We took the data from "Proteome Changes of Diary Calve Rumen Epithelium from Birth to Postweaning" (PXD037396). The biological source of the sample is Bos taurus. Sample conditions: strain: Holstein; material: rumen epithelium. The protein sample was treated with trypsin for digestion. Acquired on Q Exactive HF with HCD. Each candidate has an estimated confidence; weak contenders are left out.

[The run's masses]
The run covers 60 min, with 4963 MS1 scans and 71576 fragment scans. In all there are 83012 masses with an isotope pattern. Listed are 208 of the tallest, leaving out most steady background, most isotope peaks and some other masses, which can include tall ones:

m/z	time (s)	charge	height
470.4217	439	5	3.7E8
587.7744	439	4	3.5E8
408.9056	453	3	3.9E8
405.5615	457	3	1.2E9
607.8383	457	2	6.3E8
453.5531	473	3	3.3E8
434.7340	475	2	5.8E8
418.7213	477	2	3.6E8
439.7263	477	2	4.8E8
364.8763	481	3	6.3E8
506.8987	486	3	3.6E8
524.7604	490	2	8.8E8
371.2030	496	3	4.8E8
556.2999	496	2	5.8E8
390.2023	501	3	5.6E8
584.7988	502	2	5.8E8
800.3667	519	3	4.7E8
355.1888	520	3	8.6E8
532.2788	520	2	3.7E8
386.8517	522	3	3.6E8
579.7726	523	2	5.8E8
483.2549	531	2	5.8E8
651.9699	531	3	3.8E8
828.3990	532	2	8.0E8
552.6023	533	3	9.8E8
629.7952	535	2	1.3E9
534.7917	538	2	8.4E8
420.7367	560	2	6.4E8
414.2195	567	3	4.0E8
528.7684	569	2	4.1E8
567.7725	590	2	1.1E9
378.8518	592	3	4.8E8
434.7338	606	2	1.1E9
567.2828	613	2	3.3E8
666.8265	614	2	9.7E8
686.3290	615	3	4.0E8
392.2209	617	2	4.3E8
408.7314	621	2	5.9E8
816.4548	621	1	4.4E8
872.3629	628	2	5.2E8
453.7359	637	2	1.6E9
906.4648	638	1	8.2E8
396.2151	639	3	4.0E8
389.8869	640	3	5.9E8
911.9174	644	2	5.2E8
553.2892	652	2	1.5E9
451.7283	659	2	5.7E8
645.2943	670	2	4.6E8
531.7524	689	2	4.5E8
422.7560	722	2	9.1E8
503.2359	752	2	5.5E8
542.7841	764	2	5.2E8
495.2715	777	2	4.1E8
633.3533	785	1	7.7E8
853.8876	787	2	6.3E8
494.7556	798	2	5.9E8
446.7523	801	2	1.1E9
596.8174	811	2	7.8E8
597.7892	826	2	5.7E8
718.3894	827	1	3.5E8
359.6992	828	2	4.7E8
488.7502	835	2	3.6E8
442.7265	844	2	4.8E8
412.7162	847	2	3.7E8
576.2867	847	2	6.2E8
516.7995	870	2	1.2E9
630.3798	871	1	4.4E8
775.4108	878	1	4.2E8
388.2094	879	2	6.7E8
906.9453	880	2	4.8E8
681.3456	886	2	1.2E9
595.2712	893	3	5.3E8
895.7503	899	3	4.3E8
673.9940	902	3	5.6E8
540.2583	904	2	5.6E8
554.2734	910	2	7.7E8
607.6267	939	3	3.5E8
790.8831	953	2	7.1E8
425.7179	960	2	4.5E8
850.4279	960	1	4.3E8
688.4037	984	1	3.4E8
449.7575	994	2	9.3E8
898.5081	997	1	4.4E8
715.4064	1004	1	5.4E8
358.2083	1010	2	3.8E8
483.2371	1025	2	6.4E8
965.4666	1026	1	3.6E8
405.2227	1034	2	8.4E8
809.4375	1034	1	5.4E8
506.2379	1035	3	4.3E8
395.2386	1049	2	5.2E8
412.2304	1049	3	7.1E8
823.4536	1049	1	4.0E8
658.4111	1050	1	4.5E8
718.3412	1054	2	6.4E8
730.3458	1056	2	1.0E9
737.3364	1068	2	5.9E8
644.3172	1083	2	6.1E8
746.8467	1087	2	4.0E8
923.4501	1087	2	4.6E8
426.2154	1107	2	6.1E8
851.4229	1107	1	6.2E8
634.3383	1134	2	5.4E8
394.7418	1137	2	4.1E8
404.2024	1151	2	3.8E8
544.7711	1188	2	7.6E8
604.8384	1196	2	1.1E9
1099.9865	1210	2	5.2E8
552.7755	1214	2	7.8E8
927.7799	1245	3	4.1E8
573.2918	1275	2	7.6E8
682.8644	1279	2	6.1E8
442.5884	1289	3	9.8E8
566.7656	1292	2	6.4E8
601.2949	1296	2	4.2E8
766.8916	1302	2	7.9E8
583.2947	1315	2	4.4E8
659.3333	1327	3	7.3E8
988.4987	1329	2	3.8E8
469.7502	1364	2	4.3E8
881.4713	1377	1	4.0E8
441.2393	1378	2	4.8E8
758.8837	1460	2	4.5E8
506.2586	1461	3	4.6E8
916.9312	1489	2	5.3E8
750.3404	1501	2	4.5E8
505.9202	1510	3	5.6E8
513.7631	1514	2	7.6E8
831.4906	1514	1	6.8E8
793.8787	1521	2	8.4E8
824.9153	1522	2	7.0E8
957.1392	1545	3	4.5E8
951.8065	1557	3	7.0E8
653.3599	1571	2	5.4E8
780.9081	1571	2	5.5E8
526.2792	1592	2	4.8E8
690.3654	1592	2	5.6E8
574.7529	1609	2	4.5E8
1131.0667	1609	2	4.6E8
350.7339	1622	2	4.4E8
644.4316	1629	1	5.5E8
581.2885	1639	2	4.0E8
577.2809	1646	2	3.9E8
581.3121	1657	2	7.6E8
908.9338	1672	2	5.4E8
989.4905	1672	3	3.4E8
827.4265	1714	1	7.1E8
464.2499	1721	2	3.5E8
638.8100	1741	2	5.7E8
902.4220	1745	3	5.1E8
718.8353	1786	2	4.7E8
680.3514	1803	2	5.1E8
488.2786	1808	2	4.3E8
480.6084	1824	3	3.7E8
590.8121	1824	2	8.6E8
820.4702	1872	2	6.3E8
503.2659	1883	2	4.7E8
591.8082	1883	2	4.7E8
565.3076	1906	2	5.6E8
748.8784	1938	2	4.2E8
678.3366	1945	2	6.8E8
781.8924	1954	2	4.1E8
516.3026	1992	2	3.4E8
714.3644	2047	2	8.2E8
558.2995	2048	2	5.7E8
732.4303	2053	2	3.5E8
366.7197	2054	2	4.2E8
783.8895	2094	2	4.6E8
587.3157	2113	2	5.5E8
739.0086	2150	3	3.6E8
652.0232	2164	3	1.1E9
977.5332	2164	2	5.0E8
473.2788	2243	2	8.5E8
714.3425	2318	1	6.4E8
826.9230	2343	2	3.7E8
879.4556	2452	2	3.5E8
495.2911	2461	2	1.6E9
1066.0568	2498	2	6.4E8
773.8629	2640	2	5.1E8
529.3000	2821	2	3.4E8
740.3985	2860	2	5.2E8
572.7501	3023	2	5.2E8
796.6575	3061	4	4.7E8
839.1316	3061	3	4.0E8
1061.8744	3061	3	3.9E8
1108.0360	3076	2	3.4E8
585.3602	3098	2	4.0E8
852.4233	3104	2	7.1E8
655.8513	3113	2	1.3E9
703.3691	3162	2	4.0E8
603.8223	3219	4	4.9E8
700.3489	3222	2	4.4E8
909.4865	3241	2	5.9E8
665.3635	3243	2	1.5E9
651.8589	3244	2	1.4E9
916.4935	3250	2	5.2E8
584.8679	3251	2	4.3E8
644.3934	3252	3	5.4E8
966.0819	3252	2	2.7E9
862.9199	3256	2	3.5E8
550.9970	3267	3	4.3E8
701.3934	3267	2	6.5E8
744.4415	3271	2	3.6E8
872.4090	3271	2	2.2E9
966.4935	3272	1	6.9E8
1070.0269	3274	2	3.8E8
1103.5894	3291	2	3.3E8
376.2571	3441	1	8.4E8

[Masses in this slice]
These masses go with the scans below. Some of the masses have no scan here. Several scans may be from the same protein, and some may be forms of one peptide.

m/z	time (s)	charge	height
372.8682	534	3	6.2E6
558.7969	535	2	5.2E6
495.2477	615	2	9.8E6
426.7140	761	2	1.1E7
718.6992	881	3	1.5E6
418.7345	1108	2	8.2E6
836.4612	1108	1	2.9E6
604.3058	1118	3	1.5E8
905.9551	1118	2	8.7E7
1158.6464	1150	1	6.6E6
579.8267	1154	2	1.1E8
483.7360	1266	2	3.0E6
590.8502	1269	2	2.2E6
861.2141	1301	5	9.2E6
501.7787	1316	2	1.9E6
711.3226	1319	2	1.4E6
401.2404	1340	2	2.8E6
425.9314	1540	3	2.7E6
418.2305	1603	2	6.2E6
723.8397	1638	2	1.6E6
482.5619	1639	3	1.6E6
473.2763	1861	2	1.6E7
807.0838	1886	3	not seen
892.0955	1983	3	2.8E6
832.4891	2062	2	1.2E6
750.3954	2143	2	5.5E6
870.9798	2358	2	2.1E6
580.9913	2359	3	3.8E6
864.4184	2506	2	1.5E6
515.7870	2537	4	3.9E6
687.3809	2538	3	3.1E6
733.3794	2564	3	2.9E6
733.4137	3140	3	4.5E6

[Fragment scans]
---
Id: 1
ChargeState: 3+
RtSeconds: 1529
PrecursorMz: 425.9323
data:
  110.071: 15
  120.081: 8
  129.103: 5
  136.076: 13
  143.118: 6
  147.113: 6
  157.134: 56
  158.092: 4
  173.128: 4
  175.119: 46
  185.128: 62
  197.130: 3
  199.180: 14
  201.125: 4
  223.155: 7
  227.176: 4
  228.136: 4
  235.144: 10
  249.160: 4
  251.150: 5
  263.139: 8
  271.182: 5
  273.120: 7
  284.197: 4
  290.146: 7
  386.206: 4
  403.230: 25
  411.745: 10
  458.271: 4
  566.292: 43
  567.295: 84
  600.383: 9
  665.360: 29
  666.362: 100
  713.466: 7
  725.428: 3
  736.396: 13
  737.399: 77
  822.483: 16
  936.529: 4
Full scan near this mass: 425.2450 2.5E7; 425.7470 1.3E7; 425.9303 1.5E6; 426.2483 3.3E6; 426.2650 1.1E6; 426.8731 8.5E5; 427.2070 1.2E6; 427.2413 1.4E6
Leading candidate: IILNPPRPEVK
Est. probability: 0.90
Close rivals: none in contention
From: Calcium-activated chloride channel regulator 1 (P54281)
Assignments: y1 at 147.113 | y6 at 725.428 | y7 at 822.483 | y7^2+ at 411.745 | y8 at 936.529 | b2 at 227.176 | y1-H2O at 129.103 | y7-NH3^2+ at 403.230 | a2 at 199.180
Likely co-fragmented peptide: LAVYIDR, 2+, precursor 425.25. Ions: y1 at 175.119 | b2 at 185.128 | b3 at 284.197 | y2 at 290.146 | y4 at 566.292 | y5 at 665.360 | y6 at 736.396

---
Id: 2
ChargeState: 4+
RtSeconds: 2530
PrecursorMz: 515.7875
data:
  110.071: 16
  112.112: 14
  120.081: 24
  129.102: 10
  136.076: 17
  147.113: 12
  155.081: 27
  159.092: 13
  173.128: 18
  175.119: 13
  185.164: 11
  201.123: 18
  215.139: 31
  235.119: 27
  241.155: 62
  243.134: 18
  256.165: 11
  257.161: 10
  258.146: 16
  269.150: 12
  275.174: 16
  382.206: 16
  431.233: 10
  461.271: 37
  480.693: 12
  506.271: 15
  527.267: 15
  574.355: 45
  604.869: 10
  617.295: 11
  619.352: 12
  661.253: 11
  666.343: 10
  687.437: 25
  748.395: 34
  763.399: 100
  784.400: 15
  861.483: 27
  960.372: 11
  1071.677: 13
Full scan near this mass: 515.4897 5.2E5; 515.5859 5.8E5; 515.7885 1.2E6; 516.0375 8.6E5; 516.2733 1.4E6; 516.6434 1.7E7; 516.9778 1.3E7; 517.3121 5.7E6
Leading candidate: ISLVLGGDHSLAIGSISGHAR
Est. probability: 0.90
Close rivals: none in contention
From: Arginase-1 (ARG1, Q2KJ64)
Assignments: y1 at 175.119 | y5 at 527.267 | y7^3+ at 243.134 | y8 at 784.400 | b2 at 201.123 | a2 at 173.128 | immonium H at 110.071
Likely co-fragmented peptide: IEPHTGLLLLSVQK, 3+, precursor 516.64. Ions: y1 at 147.113 | y4 at 461.271 | y5 at 574.355 | y6 at 687.437 | b7 at 748.395 | b8 at 861.483 | y10 at 1071.677

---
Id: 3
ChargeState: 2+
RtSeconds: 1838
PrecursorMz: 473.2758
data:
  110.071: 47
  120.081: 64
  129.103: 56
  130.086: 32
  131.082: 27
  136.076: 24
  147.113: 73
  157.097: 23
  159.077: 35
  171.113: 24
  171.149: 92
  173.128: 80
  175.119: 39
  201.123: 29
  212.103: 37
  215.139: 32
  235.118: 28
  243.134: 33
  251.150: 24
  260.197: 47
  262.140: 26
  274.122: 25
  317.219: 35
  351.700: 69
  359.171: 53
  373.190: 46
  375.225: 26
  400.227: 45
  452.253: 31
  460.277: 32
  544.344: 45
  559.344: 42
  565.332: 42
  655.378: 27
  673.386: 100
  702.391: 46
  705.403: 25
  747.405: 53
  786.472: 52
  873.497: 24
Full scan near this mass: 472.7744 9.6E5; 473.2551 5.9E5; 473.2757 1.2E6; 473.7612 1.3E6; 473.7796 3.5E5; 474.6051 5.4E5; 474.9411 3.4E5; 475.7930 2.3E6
Leading candidate: VVC[+57.0215]LVLDK
Est. probability: 0.90
Close rivals: none in contention
From: Calcium-activated chloride channel regulator 1 (P54281)
Assignments: y1 at 147.113 | y2 at 262.140 | y3 at 375.225 | y6 at 747.405 | b3 at 359.171 | y1-H2O at 129.103 | y1-NH3 at 130.086 | a2 at 171.149 | int(VC[+57.0215]L) at 373.190
Likely co-fragmented peptide: ASLENLGLK, 2+, precursor 472.77. Ions: b2 at 159.077 | y2 at 260.197 | y3 at 317.219 | y5 at 544.344 | y6 at 673.386 | y7 at 786.472

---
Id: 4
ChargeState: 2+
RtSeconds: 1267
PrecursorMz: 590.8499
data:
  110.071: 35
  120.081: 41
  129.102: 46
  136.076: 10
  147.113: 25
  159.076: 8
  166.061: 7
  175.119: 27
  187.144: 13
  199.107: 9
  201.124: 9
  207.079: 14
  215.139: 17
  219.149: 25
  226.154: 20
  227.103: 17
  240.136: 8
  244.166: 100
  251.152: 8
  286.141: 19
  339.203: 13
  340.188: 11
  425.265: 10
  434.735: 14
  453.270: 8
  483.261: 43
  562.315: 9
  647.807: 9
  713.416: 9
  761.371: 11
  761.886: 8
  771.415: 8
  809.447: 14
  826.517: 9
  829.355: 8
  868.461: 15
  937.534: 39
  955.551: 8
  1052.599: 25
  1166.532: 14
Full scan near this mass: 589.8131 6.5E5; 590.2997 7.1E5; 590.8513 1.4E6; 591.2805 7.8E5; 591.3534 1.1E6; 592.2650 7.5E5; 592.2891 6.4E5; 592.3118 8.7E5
Leading candidate: KPEILLQDPK
Est. probability: 0.99
Close rivals: none in contention
From: Calcium-activated chloride channel regulator 1 (P54281)
Assignments: y1 at 147.113 | y2 at 244.166 | y6 at 713.416 | y8 at 955.551 | y9 at 1052.599 | b2 at 226.154 | b8 at 937.534 | y1-H2O at 129.102 | int(PEI) at 340.188 | int(PEIL) at 453.270

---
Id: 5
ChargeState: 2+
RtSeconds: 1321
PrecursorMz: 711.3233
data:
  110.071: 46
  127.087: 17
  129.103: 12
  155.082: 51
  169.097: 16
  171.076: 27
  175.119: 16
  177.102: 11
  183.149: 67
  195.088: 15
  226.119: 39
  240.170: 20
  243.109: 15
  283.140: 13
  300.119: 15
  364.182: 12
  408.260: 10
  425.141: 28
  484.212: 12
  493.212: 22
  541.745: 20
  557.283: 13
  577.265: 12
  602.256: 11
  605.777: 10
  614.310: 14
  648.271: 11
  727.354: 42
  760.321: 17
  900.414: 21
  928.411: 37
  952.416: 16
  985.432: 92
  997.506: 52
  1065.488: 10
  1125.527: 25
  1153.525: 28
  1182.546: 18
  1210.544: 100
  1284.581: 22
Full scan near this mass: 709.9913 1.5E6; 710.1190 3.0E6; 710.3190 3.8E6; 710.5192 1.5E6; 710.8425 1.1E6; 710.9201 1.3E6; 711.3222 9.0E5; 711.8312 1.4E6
Leading candidate: HGDDPYTLQYGR
Est. probability: 0.90
Close rivals: none in contention
From: Calcium-activated chloride channel regulator 1 (P54281)
Assignments: y1 at 175.119 | y8 at 997.506 | y11 at 1284.581 | b2 at 195.088 | b4 at 425.141 | y10-NH3 at 1210.544 | y10-NH3^2+ at 605.777 | immonium H at 110.071

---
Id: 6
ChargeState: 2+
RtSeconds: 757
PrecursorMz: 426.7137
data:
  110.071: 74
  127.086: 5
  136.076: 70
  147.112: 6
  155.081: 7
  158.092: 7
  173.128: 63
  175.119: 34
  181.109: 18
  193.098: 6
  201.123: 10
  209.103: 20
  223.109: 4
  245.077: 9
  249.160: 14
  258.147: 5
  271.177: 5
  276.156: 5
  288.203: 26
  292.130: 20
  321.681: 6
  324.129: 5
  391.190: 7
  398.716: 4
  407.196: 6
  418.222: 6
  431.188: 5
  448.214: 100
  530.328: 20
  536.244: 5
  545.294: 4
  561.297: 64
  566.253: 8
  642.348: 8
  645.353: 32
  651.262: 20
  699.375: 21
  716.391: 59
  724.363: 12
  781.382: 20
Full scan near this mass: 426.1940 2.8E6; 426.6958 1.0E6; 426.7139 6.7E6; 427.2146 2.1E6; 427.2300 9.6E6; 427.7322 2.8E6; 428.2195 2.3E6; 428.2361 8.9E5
Leading candidate: AGYLGSER
Est. probability: 0.99
Close rivals: none in contention
From: Ezrin (EZR, P31976)
Assignments: y1 at 175.119 | y3 at 391.190 | y4 at 448.214 | y5 at 561.297 | y6 at 724.363 | y7 at 781.382 | b3 at 292.130 | y1-NH3 at 158.092 | y4-NH3 at 431.188 | int(LGS) at 258.147 | immonium Y at 136.076
Likely co-fragmented peptide: HADLEIR, 2+, precursor 427.23. Ions: b2 at 209.103 | y2 at 288.203 | b3 at 324.129 | y4 at 530.328 | b5 at 566.253 | y5 at 645.353 | y6 at 716.391

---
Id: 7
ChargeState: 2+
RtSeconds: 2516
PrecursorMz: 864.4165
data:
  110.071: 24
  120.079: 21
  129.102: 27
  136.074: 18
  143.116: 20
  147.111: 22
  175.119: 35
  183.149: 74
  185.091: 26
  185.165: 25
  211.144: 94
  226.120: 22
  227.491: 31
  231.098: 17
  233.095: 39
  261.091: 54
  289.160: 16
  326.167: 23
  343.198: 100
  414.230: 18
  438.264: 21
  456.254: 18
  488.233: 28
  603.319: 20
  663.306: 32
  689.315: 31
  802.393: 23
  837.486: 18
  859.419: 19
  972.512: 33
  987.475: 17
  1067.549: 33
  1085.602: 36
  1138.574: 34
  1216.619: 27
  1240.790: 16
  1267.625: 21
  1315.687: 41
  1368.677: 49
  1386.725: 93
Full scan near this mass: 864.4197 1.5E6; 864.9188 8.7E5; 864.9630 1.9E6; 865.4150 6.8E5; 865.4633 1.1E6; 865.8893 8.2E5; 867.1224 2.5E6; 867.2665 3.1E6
Leading candidate: EMVTEASTYLFHATK
Est. probability: 0.99
Close rivals: none in contention
From: Calcium-activated chloride channel regulator 1 (P54281)
Assignments: y1 at 147.111 | y4 at 456.254 | y5 at 603.319 | y9 at 1067.549 | y10 at 1138.574 | y11 at 1267.625 | y12 at 1368.677 | b2 at 261.091 | y1-H2O at 129.102 | a2 at 233.095 | immonium H at 110.071 | immonium F at 120.079 | immonium Y at 136.074

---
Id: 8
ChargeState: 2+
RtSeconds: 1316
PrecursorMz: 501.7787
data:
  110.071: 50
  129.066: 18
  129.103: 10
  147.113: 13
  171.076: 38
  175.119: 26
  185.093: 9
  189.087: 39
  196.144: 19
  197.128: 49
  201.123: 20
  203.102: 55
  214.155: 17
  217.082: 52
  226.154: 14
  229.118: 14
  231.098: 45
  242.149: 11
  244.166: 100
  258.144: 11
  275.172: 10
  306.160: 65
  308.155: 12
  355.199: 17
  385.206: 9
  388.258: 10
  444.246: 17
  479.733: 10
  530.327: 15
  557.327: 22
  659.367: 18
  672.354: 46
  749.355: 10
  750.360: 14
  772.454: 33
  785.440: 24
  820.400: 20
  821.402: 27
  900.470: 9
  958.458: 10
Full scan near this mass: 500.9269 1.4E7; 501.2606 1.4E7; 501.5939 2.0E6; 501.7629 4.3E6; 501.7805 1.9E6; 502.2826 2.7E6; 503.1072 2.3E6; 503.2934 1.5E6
Leading candidate: TELEAALQK
Est. probability: 0.99
Close rivals: none in contention
From: KRT4 protein (KRT4, A4IFP2)
Assignments: y1 at 147.113 | y2 at 275.172 | y3 at 388.258 | y5 at 530.327 | y6 at 659.367 | y7 at 772.454 | b2 at 231.098 | y1-H2O at 129.103 | y2-NH3 at 258.144 | a2 at 203.102 | int(LEAA) at 385.206

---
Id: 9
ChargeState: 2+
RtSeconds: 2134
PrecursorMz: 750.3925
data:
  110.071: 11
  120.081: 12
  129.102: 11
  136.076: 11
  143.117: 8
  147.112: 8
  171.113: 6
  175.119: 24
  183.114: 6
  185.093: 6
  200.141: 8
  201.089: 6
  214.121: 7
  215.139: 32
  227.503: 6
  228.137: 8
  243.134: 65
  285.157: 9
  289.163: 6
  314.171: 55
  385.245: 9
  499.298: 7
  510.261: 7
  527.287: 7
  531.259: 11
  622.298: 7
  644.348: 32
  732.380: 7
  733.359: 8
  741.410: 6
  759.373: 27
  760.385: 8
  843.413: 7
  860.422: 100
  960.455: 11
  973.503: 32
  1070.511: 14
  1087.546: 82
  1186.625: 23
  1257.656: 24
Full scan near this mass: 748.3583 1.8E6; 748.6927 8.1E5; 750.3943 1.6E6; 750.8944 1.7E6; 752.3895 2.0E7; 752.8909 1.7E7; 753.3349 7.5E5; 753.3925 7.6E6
Leading candidate: LEAVNITDLNQNR
Est. probability: 0.99
Close rivals: none in contention
From: Interleukin-1 receptor antagonist protein (IL1RN, O77482)
Assignments: y1 at 175.119 | y2 at 289.163 | y4 at 531.259 | y5 at 644.348 | y6 at 759.373 | y7 at 860.422 | y8 at 973.503 | y9 at 1087.546 | y10 at 1186.625 | y11 at 1257.656 | b2 at 243.134 | b3 at 314.171 | b5 at 527.287 | b7 at 741.410 | y9-NH3 at 1070.511 | b5-NH3 at 510.261 | a2 at 215.139 | int(AV-CO) at 143.117 | int(AV) at 171.113 | int(EA) at 201.089 | int(AVN) at 285.157

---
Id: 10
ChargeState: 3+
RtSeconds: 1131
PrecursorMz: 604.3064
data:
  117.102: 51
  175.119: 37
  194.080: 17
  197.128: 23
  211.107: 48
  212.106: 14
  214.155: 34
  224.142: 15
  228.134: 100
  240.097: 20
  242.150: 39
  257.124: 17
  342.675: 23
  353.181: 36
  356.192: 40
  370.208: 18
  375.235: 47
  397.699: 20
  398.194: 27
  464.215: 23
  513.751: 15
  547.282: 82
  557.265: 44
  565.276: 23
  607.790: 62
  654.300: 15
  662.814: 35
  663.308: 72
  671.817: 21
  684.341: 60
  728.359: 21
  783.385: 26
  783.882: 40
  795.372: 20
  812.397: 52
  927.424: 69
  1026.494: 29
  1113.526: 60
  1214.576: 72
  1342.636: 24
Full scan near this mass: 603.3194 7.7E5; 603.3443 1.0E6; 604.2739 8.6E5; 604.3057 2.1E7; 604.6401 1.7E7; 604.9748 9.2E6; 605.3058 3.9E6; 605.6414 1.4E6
Leading candidate: VQQLQTSVDQHGDSLR
Est. probability: 0.99
Close rivals: none in contention
From: KRT4 protein (KRT4, A4IFP2)
Assignments: y1 at 175.119 | y3 at 375.235 | y5 at 547.282 | y6 at 684.341 | y6^2+ at 342.675 | y7 at 812.397 | y8 at 927.424 | y8^2+ at 464.215 | y9 at 1026.494 | y9^2+ at 513.751 | y10 at 1113.526 | y10^2+ at 557.265 | y11 at 1214.576 | y11^2+ at 607.790 | y12 at 1342.636 | y12^2+ at 671.817 | y13^2+ at 728.359 | b2 at 228.134 | b3 at 356.192 | y7-NH3 at 795.372 | y7-H2O^2+ at 397.699 | y7-NH3^2+ at 398.194 | y12-H2O^2+ at 662.814 | y12-NH3^2+ at 663.308 | y14-H2O^2+ at 783.385 | y14-NH3^2+ at 783.882 | b2-NH3 at 211.107 | int(QL-CO) at 214.155 | int(QL) at 242.150 | int(QQ) at 257.124 | int(QQL) at 370.208

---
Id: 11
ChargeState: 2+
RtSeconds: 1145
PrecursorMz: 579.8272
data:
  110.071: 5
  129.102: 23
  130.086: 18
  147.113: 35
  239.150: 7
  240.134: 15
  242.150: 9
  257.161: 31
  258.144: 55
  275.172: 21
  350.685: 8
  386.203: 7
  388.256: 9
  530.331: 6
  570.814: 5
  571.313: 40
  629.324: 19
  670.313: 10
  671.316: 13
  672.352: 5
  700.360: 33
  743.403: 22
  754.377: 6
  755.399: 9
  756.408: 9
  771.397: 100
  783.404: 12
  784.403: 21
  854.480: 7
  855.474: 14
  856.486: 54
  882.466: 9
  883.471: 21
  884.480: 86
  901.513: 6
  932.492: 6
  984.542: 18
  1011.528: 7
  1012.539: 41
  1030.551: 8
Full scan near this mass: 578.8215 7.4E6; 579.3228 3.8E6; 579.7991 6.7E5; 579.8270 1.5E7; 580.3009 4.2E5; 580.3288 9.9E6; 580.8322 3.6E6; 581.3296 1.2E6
Against scan 8, the neutral mass is about 156.10 Da heavier. Shared peaks include scan 8's y1, y2, y3 and y5.
Leading candidate: RTELEAALQK
Est. probability: 0.99
Close rivals: none in contention
From: KRT4 protein (KRT4, A4IFP2)
Assignments: y1 at 147.113 | y2 at 275.172 | y3 at 388.256 | y5 at 530.331 | b5 at 629.324 | b6 at 700.360 | b6^2+ at 350.685 | b7 at 771.397 | b7^2+ at 386.203 | b8 at 884.480 | b9 at 1012.539 | y1-H2O at 129.102 | y1-NH3 at 130.086 | y2-H2O at 257.161 | y2-NH3 at 258.144 | y9-H2O at 984.542 | b7-NH3 at 754.377 | a7 at 743.403 | a8 at 856.486 | prec-H2O^2+ at 570.814 | prec-NH3^2+ at 571.313 | int(LQ) at 242.150

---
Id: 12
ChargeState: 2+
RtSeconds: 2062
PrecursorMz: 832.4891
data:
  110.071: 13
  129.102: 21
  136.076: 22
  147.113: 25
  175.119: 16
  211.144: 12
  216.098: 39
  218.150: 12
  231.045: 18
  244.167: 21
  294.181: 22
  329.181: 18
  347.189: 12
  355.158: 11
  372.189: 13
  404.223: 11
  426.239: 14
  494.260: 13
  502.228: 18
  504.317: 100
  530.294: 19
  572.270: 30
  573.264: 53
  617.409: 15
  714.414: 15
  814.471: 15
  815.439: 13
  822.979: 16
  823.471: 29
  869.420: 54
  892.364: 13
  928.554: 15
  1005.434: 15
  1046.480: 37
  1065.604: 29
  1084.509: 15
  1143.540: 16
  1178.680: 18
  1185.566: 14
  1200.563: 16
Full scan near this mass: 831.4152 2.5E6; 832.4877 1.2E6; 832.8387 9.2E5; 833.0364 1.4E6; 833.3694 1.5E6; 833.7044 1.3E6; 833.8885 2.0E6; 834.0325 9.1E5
Leading candidate: QSGVIIHTIALGPSAAK picked at isotope +1
Est. probability: 0.90
Close rivals: none in contention
From: Calcium-activated chloride channel regulator 1 (P54281)
Assignments: y1 at 147.113 | y2 at 218.150 | y6 at 530.294 | y8 at 714.414 | y10 at 928.554 | y11 at 1065.604 | y12 at 1178.680 | b2 at 216.098 | b4 at 372.189 | y1-H2O at 129.102 | b4-NH3 at 355.158 | prec-H2O^2+ at 822.979 | prec-NH3^2+ at 823.471 | immonium H at 110.071

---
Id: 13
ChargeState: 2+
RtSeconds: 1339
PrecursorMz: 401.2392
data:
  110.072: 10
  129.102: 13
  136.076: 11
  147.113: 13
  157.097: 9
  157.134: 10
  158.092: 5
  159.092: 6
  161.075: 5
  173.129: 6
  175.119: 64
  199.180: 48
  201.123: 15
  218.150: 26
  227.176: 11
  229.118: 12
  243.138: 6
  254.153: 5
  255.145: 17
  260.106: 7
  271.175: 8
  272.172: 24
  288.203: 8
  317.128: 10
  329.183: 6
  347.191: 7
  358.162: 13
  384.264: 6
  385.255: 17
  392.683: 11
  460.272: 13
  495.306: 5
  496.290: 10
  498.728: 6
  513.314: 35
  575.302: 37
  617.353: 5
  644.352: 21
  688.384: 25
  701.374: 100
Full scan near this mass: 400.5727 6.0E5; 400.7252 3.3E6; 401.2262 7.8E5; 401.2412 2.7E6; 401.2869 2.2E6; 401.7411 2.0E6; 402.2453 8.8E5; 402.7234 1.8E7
Leading candidate: IIDLEAK
Est. probability: 0.99
Close rivals: none in contention
From: Calcium-activated chloride channel regulator 1 (P54281)
Assignments: y1 at 147.113 | y2 at 218.150 | y3 at 347.191 | y4 at 460.272 | y5 at 575.302 | y6 at 688.384 | b2 at 227.176 | y1-H2O at 129.102 | y2-NH3 at 201.123 | y3-H2O at 329.183 | a2 at 199.180 | int(DLE) at 358.162

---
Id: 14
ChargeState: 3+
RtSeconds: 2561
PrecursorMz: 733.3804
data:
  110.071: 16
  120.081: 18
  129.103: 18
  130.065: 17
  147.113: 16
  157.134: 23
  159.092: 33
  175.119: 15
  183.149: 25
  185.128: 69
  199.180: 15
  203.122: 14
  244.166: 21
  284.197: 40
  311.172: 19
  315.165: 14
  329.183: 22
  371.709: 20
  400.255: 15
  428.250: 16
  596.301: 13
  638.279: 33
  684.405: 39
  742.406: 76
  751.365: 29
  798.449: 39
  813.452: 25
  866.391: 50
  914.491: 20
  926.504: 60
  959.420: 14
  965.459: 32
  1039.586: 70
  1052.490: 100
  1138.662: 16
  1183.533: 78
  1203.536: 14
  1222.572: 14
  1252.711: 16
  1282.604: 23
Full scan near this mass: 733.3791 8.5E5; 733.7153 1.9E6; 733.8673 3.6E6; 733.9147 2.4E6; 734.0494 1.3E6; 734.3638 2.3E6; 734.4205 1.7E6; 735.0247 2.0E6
Leading candidate: FKEDHIQLSWTAPGNVLDK
Est. probability: 0.60
Close rivals: other (0.40)
From: a variant or close relative of Calcium-activated chloride channel regulator 1 (P54281), if the peptide is right
Assignments: y1 at 147.113 | y7 at 742.406 | y7^2+ at 371.709 | y8 at 813.452 | y9 at 914.491 | y1-H2O at 129.103 | immonium H at 110.071 | immonium F at 120.081 | immonium W at 159.092

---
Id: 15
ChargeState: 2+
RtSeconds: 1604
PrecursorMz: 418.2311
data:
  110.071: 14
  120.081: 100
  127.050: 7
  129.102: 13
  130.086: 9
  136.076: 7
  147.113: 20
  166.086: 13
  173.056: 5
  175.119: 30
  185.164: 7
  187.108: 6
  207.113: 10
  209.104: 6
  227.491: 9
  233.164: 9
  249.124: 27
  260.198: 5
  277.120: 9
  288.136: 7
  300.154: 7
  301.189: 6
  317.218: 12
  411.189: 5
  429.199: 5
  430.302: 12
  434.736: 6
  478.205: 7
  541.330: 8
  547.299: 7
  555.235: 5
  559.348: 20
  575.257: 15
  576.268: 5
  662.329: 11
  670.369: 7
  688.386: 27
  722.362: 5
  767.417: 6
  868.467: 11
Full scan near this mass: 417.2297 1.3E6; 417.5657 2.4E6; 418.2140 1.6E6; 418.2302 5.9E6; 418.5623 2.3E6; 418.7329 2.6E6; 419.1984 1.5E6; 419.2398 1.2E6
Leading candidate: FEELGIK
Est. probability: 0.99
Close rivals: none in contention
From: Lactoylglutathione lyase (GLO1, A4FUZ1)
Assignments: y1 at 147.113 | y2 at 260.198 | y3 at 317.218 | y4 at 430.302 | y5 at 559.348 | y6 at 688.386 | b2 at 277.120 | b5 at 576.268 | y1-H2O at 129.102 | y1-NH3 at 130.086 | y5-H2O at 541.330 | y6-H2O at 670.369 | a2 at 249.124 | int(ELG) at 300.154 | int(EELG) at 429.199 | immonium F at 120.081

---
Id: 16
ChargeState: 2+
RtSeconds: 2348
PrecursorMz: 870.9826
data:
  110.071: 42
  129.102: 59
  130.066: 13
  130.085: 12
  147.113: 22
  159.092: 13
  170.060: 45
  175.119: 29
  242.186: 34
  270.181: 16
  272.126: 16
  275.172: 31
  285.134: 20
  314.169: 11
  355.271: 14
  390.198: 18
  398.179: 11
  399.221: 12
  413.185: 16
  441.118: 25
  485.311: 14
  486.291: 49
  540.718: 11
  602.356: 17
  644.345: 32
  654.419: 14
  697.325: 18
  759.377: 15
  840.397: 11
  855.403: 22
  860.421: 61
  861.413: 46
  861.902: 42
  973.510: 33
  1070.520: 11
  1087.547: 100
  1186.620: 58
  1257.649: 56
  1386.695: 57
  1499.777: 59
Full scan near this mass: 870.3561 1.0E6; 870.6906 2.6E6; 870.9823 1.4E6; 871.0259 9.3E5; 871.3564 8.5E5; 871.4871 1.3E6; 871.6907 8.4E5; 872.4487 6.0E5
Relative to scan 9, this peptide measures about 241.18 Da heavier. The peaks in common include that scan's y1, y5, y6, y7, y8, y9, y10 and y11.
Leading candidate: LKLEAVNITDLNQNR
Est. probability: 0.99
Close rivals: none in contention
From: Interleukin-1 receptor antagonist protein (IL1RN, O77482)
Assignments: y1 at 175.119 | y5 at 644.345 | y6 at 759.377 | y7 at 860.421 | y8 at 973.510 | y9 at 1087.547 | y10 at 1186.620 | y11 at 1257.649 | y12 at 1386.695 | y13 at 1499.777 | b2 at 242.186 | b3 at 355.271 | b6 at 654.419 | y9-NH3 at 1070.520 | int(LEA) at 314.169

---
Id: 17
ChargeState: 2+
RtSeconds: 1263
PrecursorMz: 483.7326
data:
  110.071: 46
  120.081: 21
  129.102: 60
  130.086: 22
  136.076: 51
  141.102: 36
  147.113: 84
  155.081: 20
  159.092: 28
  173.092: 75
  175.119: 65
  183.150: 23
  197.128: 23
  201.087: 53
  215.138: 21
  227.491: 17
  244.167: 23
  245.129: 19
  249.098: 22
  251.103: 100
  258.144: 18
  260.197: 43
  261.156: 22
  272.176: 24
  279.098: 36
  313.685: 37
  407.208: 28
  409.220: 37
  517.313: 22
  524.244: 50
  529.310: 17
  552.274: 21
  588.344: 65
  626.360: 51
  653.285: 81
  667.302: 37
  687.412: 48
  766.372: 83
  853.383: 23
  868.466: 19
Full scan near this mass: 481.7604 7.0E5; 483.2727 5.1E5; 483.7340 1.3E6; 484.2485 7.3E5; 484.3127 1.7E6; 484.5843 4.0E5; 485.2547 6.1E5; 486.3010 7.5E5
Leading candidate: AEIEDFSR
Est. probability: 0.99
Close rivals: none in contention
From: Calcium-activated chloride channel regulator 1 (P54281)
Assignments: y1 at 175.119 | y3 at 409.220 | y4 at 524.244 | y5 at 653.285 | y6 at 766.372 | b2 at 201.087 | a2 at 173.092 | immonium F at 120.081

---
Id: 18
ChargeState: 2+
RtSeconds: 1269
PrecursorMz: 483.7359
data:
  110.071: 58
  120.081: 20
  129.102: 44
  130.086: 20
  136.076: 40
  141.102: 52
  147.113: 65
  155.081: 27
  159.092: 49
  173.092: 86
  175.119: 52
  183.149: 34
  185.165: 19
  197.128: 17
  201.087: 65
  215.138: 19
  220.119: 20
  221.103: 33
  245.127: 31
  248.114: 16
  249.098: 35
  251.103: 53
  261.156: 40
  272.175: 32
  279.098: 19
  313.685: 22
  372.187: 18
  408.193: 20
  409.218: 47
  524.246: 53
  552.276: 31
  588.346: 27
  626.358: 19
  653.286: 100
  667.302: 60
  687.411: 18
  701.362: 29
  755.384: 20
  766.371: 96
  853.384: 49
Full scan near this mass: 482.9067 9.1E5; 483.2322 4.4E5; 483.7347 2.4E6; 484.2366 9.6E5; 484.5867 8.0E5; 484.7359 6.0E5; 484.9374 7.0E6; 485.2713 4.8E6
The same precursor as scan 17 and at about the same time. Recurring here: scan 17's b2, y1, y3, y4, y5 and y6.
Leading candidate: AEIEDFSR
Est. probability: 0.90
Close rivals: IWDYQNK (0.05)
From: Calcium-activated chloride channel regulator 1 (P54281)
Assignments, assuming the first: y1 at 175.119 | y3 at 409.218 | y4 at 524.246 | y5 at 653.286 | y6 at 766.371 | b2 at 201.087 | y2-NH3 at 245.127 | a2 at 173.092 | immonium F at 120.081

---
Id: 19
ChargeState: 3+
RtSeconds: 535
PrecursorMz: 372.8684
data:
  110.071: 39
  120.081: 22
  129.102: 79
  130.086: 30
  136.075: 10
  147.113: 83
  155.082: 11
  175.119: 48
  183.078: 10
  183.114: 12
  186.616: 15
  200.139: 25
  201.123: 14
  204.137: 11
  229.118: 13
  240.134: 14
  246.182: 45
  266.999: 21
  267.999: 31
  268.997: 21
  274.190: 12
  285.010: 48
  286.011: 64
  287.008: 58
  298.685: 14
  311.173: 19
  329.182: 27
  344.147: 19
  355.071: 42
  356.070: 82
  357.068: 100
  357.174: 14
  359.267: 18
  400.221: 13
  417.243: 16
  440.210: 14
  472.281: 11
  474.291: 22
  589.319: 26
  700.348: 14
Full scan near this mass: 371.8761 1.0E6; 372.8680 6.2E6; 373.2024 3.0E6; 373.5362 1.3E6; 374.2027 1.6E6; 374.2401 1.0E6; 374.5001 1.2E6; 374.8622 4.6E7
Leading candidate: AKEAQDDLVK
Est. probability: 0.99
Close rivals: none in contention
From: Ezrin (EZR, P31976)
Assignments: y1 at 147.113 | y2 at 246.182 | y3 at 359.267 | y4 at 474.291 | y5 at 589.319 | b2 at 200.139 | b3 at 329.182 | b4 at 400.221 | y1-H2O at 129.102 | y1-NH3 at 130.086 | y6-NH3 at 700.348 | b2-NH3 at 183.114 | b3-H2O at 311.173 | int(DDL) at 344.147

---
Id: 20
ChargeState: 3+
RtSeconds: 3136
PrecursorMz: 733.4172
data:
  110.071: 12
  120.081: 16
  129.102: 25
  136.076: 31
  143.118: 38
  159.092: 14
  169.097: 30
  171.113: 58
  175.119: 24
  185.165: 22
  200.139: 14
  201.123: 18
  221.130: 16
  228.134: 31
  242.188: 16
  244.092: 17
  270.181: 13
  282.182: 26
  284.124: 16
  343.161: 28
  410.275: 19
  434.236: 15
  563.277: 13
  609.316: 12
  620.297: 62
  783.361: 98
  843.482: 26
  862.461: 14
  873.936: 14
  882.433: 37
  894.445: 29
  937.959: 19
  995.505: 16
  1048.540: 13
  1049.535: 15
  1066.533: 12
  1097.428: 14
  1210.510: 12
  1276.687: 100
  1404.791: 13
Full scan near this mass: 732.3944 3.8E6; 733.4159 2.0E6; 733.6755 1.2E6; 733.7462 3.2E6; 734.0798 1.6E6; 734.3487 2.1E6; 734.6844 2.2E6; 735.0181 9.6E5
Leading candidate: AVVQDPALKPLALVYGEATSR
Est. probability: 0.90
Close rivals: none in contention
From: Carbonic anhydrase 2 (CA2, P00921)
Assignments: y1 at 175.119 | y4 at 434.236 | y5 at 563.277 | y6 at 620.297 | y7 at 783.361 | y8 at 882.433 | y9 at 995.505 | y12 at 1276.687 | y13 at 1404.791 | y16^2+ at 843.482 | b2 at 171.113 | b3 at 270.181 | y10-H2O at 1048.540 | y10-NH3 at 1049.535 | a2 at 143.118 | a3 at 242.188 | int(PA) at 169.097 | int(VQ-CO) at 200.139 | int(VQ) at 228.134 | int(QD) at 244.092 | int(PAL) at 282.182 | int(DPA) at 284.124 | int(VQD) at 343.161 | int(PALK) at 410.275 | immonium Y at 136.076

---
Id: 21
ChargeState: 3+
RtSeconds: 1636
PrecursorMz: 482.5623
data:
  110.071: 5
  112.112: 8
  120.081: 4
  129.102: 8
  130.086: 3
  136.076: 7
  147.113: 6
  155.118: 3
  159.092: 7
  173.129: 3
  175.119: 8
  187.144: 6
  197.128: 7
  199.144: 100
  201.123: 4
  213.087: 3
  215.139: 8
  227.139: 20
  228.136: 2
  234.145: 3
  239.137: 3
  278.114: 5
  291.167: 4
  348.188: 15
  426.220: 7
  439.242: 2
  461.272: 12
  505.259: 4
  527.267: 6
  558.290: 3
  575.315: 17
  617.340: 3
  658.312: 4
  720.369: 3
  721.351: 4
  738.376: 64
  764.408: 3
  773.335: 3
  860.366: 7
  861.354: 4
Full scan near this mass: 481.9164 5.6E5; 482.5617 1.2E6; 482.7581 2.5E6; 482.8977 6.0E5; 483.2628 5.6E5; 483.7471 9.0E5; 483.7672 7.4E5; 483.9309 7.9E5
Leading candidate: ELETLSDMTGGHR
Est. probability: 0.90
Close rivals: none in contention
From: Calcium-activated chloride channel regulator 1 (P54281)
Assignments: y1 at 175.119 | y4 at 426.220 | y5 at 527.267 | y6 at 658.312 | y7 at 773.335 | y8 at 860.366 | a2 at 215.139 | immonium H at 110.071

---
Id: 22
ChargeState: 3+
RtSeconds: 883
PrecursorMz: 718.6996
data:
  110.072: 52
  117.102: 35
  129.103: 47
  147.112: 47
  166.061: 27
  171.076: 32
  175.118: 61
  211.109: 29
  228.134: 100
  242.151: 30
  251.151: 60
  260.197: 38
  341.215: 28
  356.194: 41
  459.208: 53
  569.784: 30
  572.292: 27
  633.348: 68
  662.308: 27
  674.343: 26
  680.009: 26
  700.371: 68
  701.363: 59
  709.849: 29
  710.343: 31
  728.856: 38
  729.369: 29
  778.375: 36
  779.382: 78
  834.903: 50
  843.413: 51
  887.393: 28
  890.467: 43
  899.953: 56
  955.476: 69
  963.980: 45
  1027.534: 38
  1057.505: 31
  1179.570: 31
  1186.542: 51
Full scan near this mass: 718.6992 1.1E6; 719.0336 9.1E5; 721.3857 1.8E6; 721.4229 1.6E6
Relative to scan 10, this peptide measures about 343.18 Da heavier. Recurring here: that scan's b2 and b3. Shifted by that mass, divided by the ion's charge: scan 10's y5 to 890.467 (y8 here), y6 to 1027.534 (y9 here), y10^2+ to 728.856 (y13^2+ here), y11^2+ to 779.382 (y14^2+ here), y12^2+ to 843.413 (y15^2+ here).
Leading candidate: VQQLQTSVDQHGDSLRNTK
Est. probability: 0.90
Close rivals: none in contention
From: KRT4 protein (KRT4, A4IFP2)
Assignments: y1 at 147.112 | y8 at 890.467 | y9 at 1027.534 | y13^2+ at 728.856 | y14^2+ at 779.382 | y15^2+ at 843.413 | y16^2+ at 899.953 | y17^2+ at 963.980 | b2 at 228.134 | b3 at 356.194 | y1-H2O at 129.103 | y10-NH3^2+ at 569.784 | y15-NH3^2+ at 834.903 | y17-NH3^2+ at 955.476 | b2-NH3 at 211.109 | int(QL) at 242.151 | immonium H at 110.072

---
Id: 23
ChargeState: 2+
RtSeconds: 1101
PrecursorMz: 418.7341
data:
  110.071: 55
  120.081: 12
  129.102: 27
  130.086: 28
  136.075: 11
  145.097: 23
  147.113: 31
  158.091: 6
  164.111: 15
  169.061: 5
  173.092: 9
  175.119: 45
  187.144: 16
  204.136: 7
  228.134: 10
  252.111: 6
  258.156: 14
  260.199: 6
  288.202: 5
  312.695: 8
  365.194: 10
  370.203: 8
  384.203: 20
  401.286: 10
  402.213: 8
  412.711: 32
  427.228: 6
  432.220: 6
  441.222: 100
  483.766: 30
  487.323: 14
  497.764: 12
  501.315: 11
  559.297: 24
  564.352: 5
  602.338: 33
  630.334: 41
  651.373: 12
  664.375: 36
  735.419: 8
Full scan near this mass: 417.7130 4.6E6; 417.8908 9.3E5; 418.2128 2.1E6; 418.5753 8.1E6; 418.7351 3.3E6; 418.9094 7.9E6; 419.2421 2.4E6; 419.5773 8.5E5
Leading candidate: ANSYIIR
Est. probability: 0.90
Close rivals: none in contention
From: Calcium-activated chloride channel regulator 1 (P54281)
Assignments: y1 at 175.119 | y2 at 288.202 | y3 at 401.286 | y4 at 564.352 | y5 at 651.373 | b2-NH3 at 169.061 | a2 at 158.091 | immonium Y at 136.075

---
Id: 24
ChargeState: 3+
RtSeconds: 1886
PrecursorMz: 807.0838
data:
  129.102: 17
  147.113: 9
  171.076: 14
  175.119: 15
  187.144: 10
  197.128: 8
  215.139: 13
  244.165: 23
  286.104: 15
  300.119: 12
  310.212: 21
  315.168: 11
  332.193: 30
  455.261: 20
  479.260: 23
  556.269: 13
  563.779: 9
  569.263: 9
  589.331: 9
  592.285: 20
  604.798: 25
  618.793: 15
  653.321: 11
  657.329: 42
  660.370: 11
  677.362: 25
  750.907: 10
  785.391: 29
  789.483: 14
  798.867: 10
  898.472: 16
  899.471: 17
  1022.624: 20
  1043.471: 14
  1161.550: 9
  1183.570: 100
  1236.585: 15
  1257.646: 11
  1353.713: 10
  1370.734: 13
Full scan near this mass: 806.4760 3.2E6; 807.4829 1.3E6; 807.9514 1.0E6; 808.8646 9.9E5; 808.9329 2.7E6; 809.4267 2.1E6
Leading candidate: LTSGGSFTVSGAPPGNHPSVLPPNK picked at isotope +1
Est. probability: 0.55
Close rivals: other (0.45)
From: Calcium-activated chloride channel regulator 1 (P54281), if the peptide is right
Assignments: y1 at 147.113 | y4 at 455.261 | y13 at 1353.713 | y13^2+ at 677.362 | b2 at 215.139 | y1-H2O at 129.102 | b2-H2O at 197.128 | a2 at 187.144

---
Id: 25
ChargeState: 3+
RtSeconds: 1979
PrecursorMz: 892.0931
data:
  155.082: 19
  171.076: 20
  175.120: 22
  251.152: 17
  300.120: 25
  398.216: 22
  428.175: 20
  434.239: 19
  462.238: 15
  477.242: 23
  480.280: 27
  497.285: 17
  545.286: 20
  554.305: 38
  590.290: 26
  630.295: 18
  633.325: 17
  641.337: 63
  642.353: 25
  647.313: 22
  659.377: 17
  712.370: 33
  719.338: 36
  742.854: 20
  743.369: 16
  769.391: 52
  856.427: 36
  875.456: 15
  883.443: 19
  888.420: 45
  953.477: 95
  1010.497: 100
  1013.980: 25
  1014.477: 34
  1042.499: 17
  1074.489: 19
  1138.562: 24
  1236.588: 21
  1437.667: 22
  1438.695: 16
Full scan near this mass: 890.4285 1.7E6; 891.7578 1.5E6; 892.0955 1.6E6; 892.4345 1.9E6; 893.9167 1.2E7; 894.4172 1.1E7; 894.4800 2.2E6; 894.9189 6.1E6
Leading candidate: no reliable match

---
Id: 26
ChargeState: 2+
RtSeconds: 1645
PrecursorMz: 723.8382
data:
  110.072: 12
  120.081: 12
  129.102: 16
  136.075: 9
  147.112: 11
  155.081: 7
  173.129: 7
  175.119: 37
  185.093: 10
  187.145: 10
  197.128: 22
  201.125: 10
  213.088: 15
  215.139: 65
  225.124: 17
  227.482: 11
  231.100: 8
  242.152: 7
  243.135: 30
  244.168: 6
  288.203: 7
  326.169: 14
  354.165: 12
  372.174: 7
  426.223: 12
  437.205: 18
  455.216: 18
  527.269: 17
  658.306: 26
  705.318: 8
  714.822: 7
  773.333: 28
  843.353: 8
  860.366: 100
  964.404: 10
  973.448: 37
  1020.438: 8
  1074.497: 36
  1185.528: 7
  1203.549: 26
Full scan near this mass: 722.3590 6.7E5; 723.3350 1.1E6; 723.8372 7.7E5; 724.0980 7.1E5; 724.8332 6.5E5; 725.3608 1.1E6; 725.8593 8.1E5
Leading candidate: ELETLSDMTGGHR picked at isotope +1
Est. probability: 0.99
Close rivals: none in contention
From: Calcium-activated chloride channel regulator 1 (P54281)
Assignments: y1 at 175.119 | y4 at 426.223 | y5 at 527.269 | y6 at 658.306 | y7 at 773.333 | y8 at 860.366 | y9 at 973.448 | y10 at 1074.497 | y11 at 1203.549 | b2 at 243.135 | b3 at 372.174 | b9 at 1020.438 | y8-NH3 at 843.353 | y11-H2O at 1185.528 | b2-H2O at 225.124 | b3-H2O at 354.165 | b4-H2O at 455.216 | a2 at 215.139 | prec-NH3^2+ at 714.822 | immonium H at 110.072

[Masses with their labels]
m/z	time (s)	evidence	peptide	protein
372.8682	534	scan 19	AKEAQDDLVK	EZR
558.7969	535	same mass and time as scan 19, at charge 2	AKEAQDDLVK	EZR
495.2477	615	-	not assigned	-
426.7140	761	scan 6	AGYLGSER	EZR
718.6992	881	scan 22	VQQLQTSVDQHGDSLRNTK	KRT4
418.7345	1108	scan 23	ANSYIIR	Calcium-activated chloride channel regulator 1 (P54281)
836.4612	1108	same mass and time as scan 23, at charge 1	ANSYIIR	Calcium-activated chloride channel regulator 1 (P54281)
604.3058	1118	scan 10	VQQLQTSVDQHGDSLR	KRT4
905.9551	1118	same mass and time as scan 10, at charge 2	VQQLQTSVDQHGDSLR	KRT4
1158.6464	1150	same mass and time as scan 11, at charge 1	RTELEAALQK	KRT4
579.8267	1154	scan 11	RTELEAALQK	KRT4
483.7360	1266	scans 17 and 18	AEIEDFSR	Calcium-activated chloride channel regulator 1 (P54281)
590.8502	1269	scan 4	KPEILLQDPK	Calcium-activated chloride channel regulator 1 (P54281)
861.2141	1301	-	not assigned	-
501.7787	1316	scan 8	TELEAALQK	KRT4
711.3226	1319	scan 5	HGDDPYTLQYGR	Calcium-activated chloride channel regulator 1 (P54281)
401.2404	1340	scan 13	IIDLEAK	Calcium-activated chloride channel regulator 1 (P54281)
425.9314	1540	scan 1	IILNPPRPEVK	Calcium-activated chloride channel regulator 1 (P54281)
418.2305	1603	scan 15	FEELGIK	GLO1
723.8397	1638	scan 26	ELETLSDMTGGHR picked at isotope +1	Calcium-activated chloride channel regulator 1 (P54281)
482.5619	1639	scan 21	ELETLSDMTGGHR	Calcium-activated chloride channel regulator 1 (P54281)
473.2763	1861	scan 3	VVC[+57.0215]LVLDK	Calcium-activated chloride channel regulator 1 (P54281)
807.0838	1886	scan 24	LTSGGSFTVSGAPPGNHPSVLPPNK picked at isotope +1 (uncertain)	Calcium-activated chloride channel regulator 1 (P54281), if the peptide is right
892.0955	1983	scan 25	not assigned	-
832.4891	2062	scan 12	QSGVIIHTIALGPSAAK picked at isotope +1	Calcium-activated chloride channel regulator 1 (P54281)
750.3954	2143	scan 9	LEAVNITDLNQNR	IL1RN
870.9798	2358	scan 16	LKLEAVNITDLNQNR	IL1RN
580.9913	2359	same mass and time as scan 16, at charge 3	LKLEAVNITDLNQNR	IL1RN
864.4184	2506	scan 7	EMVTEASTYLFHATK	Calcium-activated chloride channel regulator 1 (P54281)
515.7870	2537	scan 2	ISLVLGGDHSLAIGSISGHAR	ARG1
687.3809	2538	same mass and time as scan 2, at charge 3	ISLVLGGDHSLAIGSISGHAR	ARG1
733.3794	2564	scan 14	FKEDHIQLSWTAPGNVLDK (uncertain)	a variant or close relative of Calcium-activated chloride channel regulator 1 (P54281), if the peptide is right
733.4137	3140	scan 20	AVVQDPALKPLALVYGEATSR	CA2

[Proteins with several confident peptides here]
- Scans 1, 3, 4, 5, 7, 12, 13, 17, 18, 21, 23 and 26: 10 peptides of Calcium-activated chloride channel regulator 1 (P54281). These scans cover residues 54-68, 112-123, 308-315, 430-459, 527-536, 714-724, 730-737, 763-769 and 791-797 of its 903 residues. Scans 14 and 24 may belong here too.
- Scans 6 and 19: 2 peptides of Ezrin (EZR, P31976). These scans cover residues 144-151 and 449-458 of its 581 residues.
- Scans 8, 10, 11 and 22: 4 peptides of KRT4 protein (KRT4, A4IFP2). These scans cover residues 344-362 and 411-420 of its 549 residues.
- Scans 9 and 16: 2 peptides of Interleukin-1 receptor antagonist protein (IL1RN, O77482). These scans cover residues 101-115 of its 174 residues.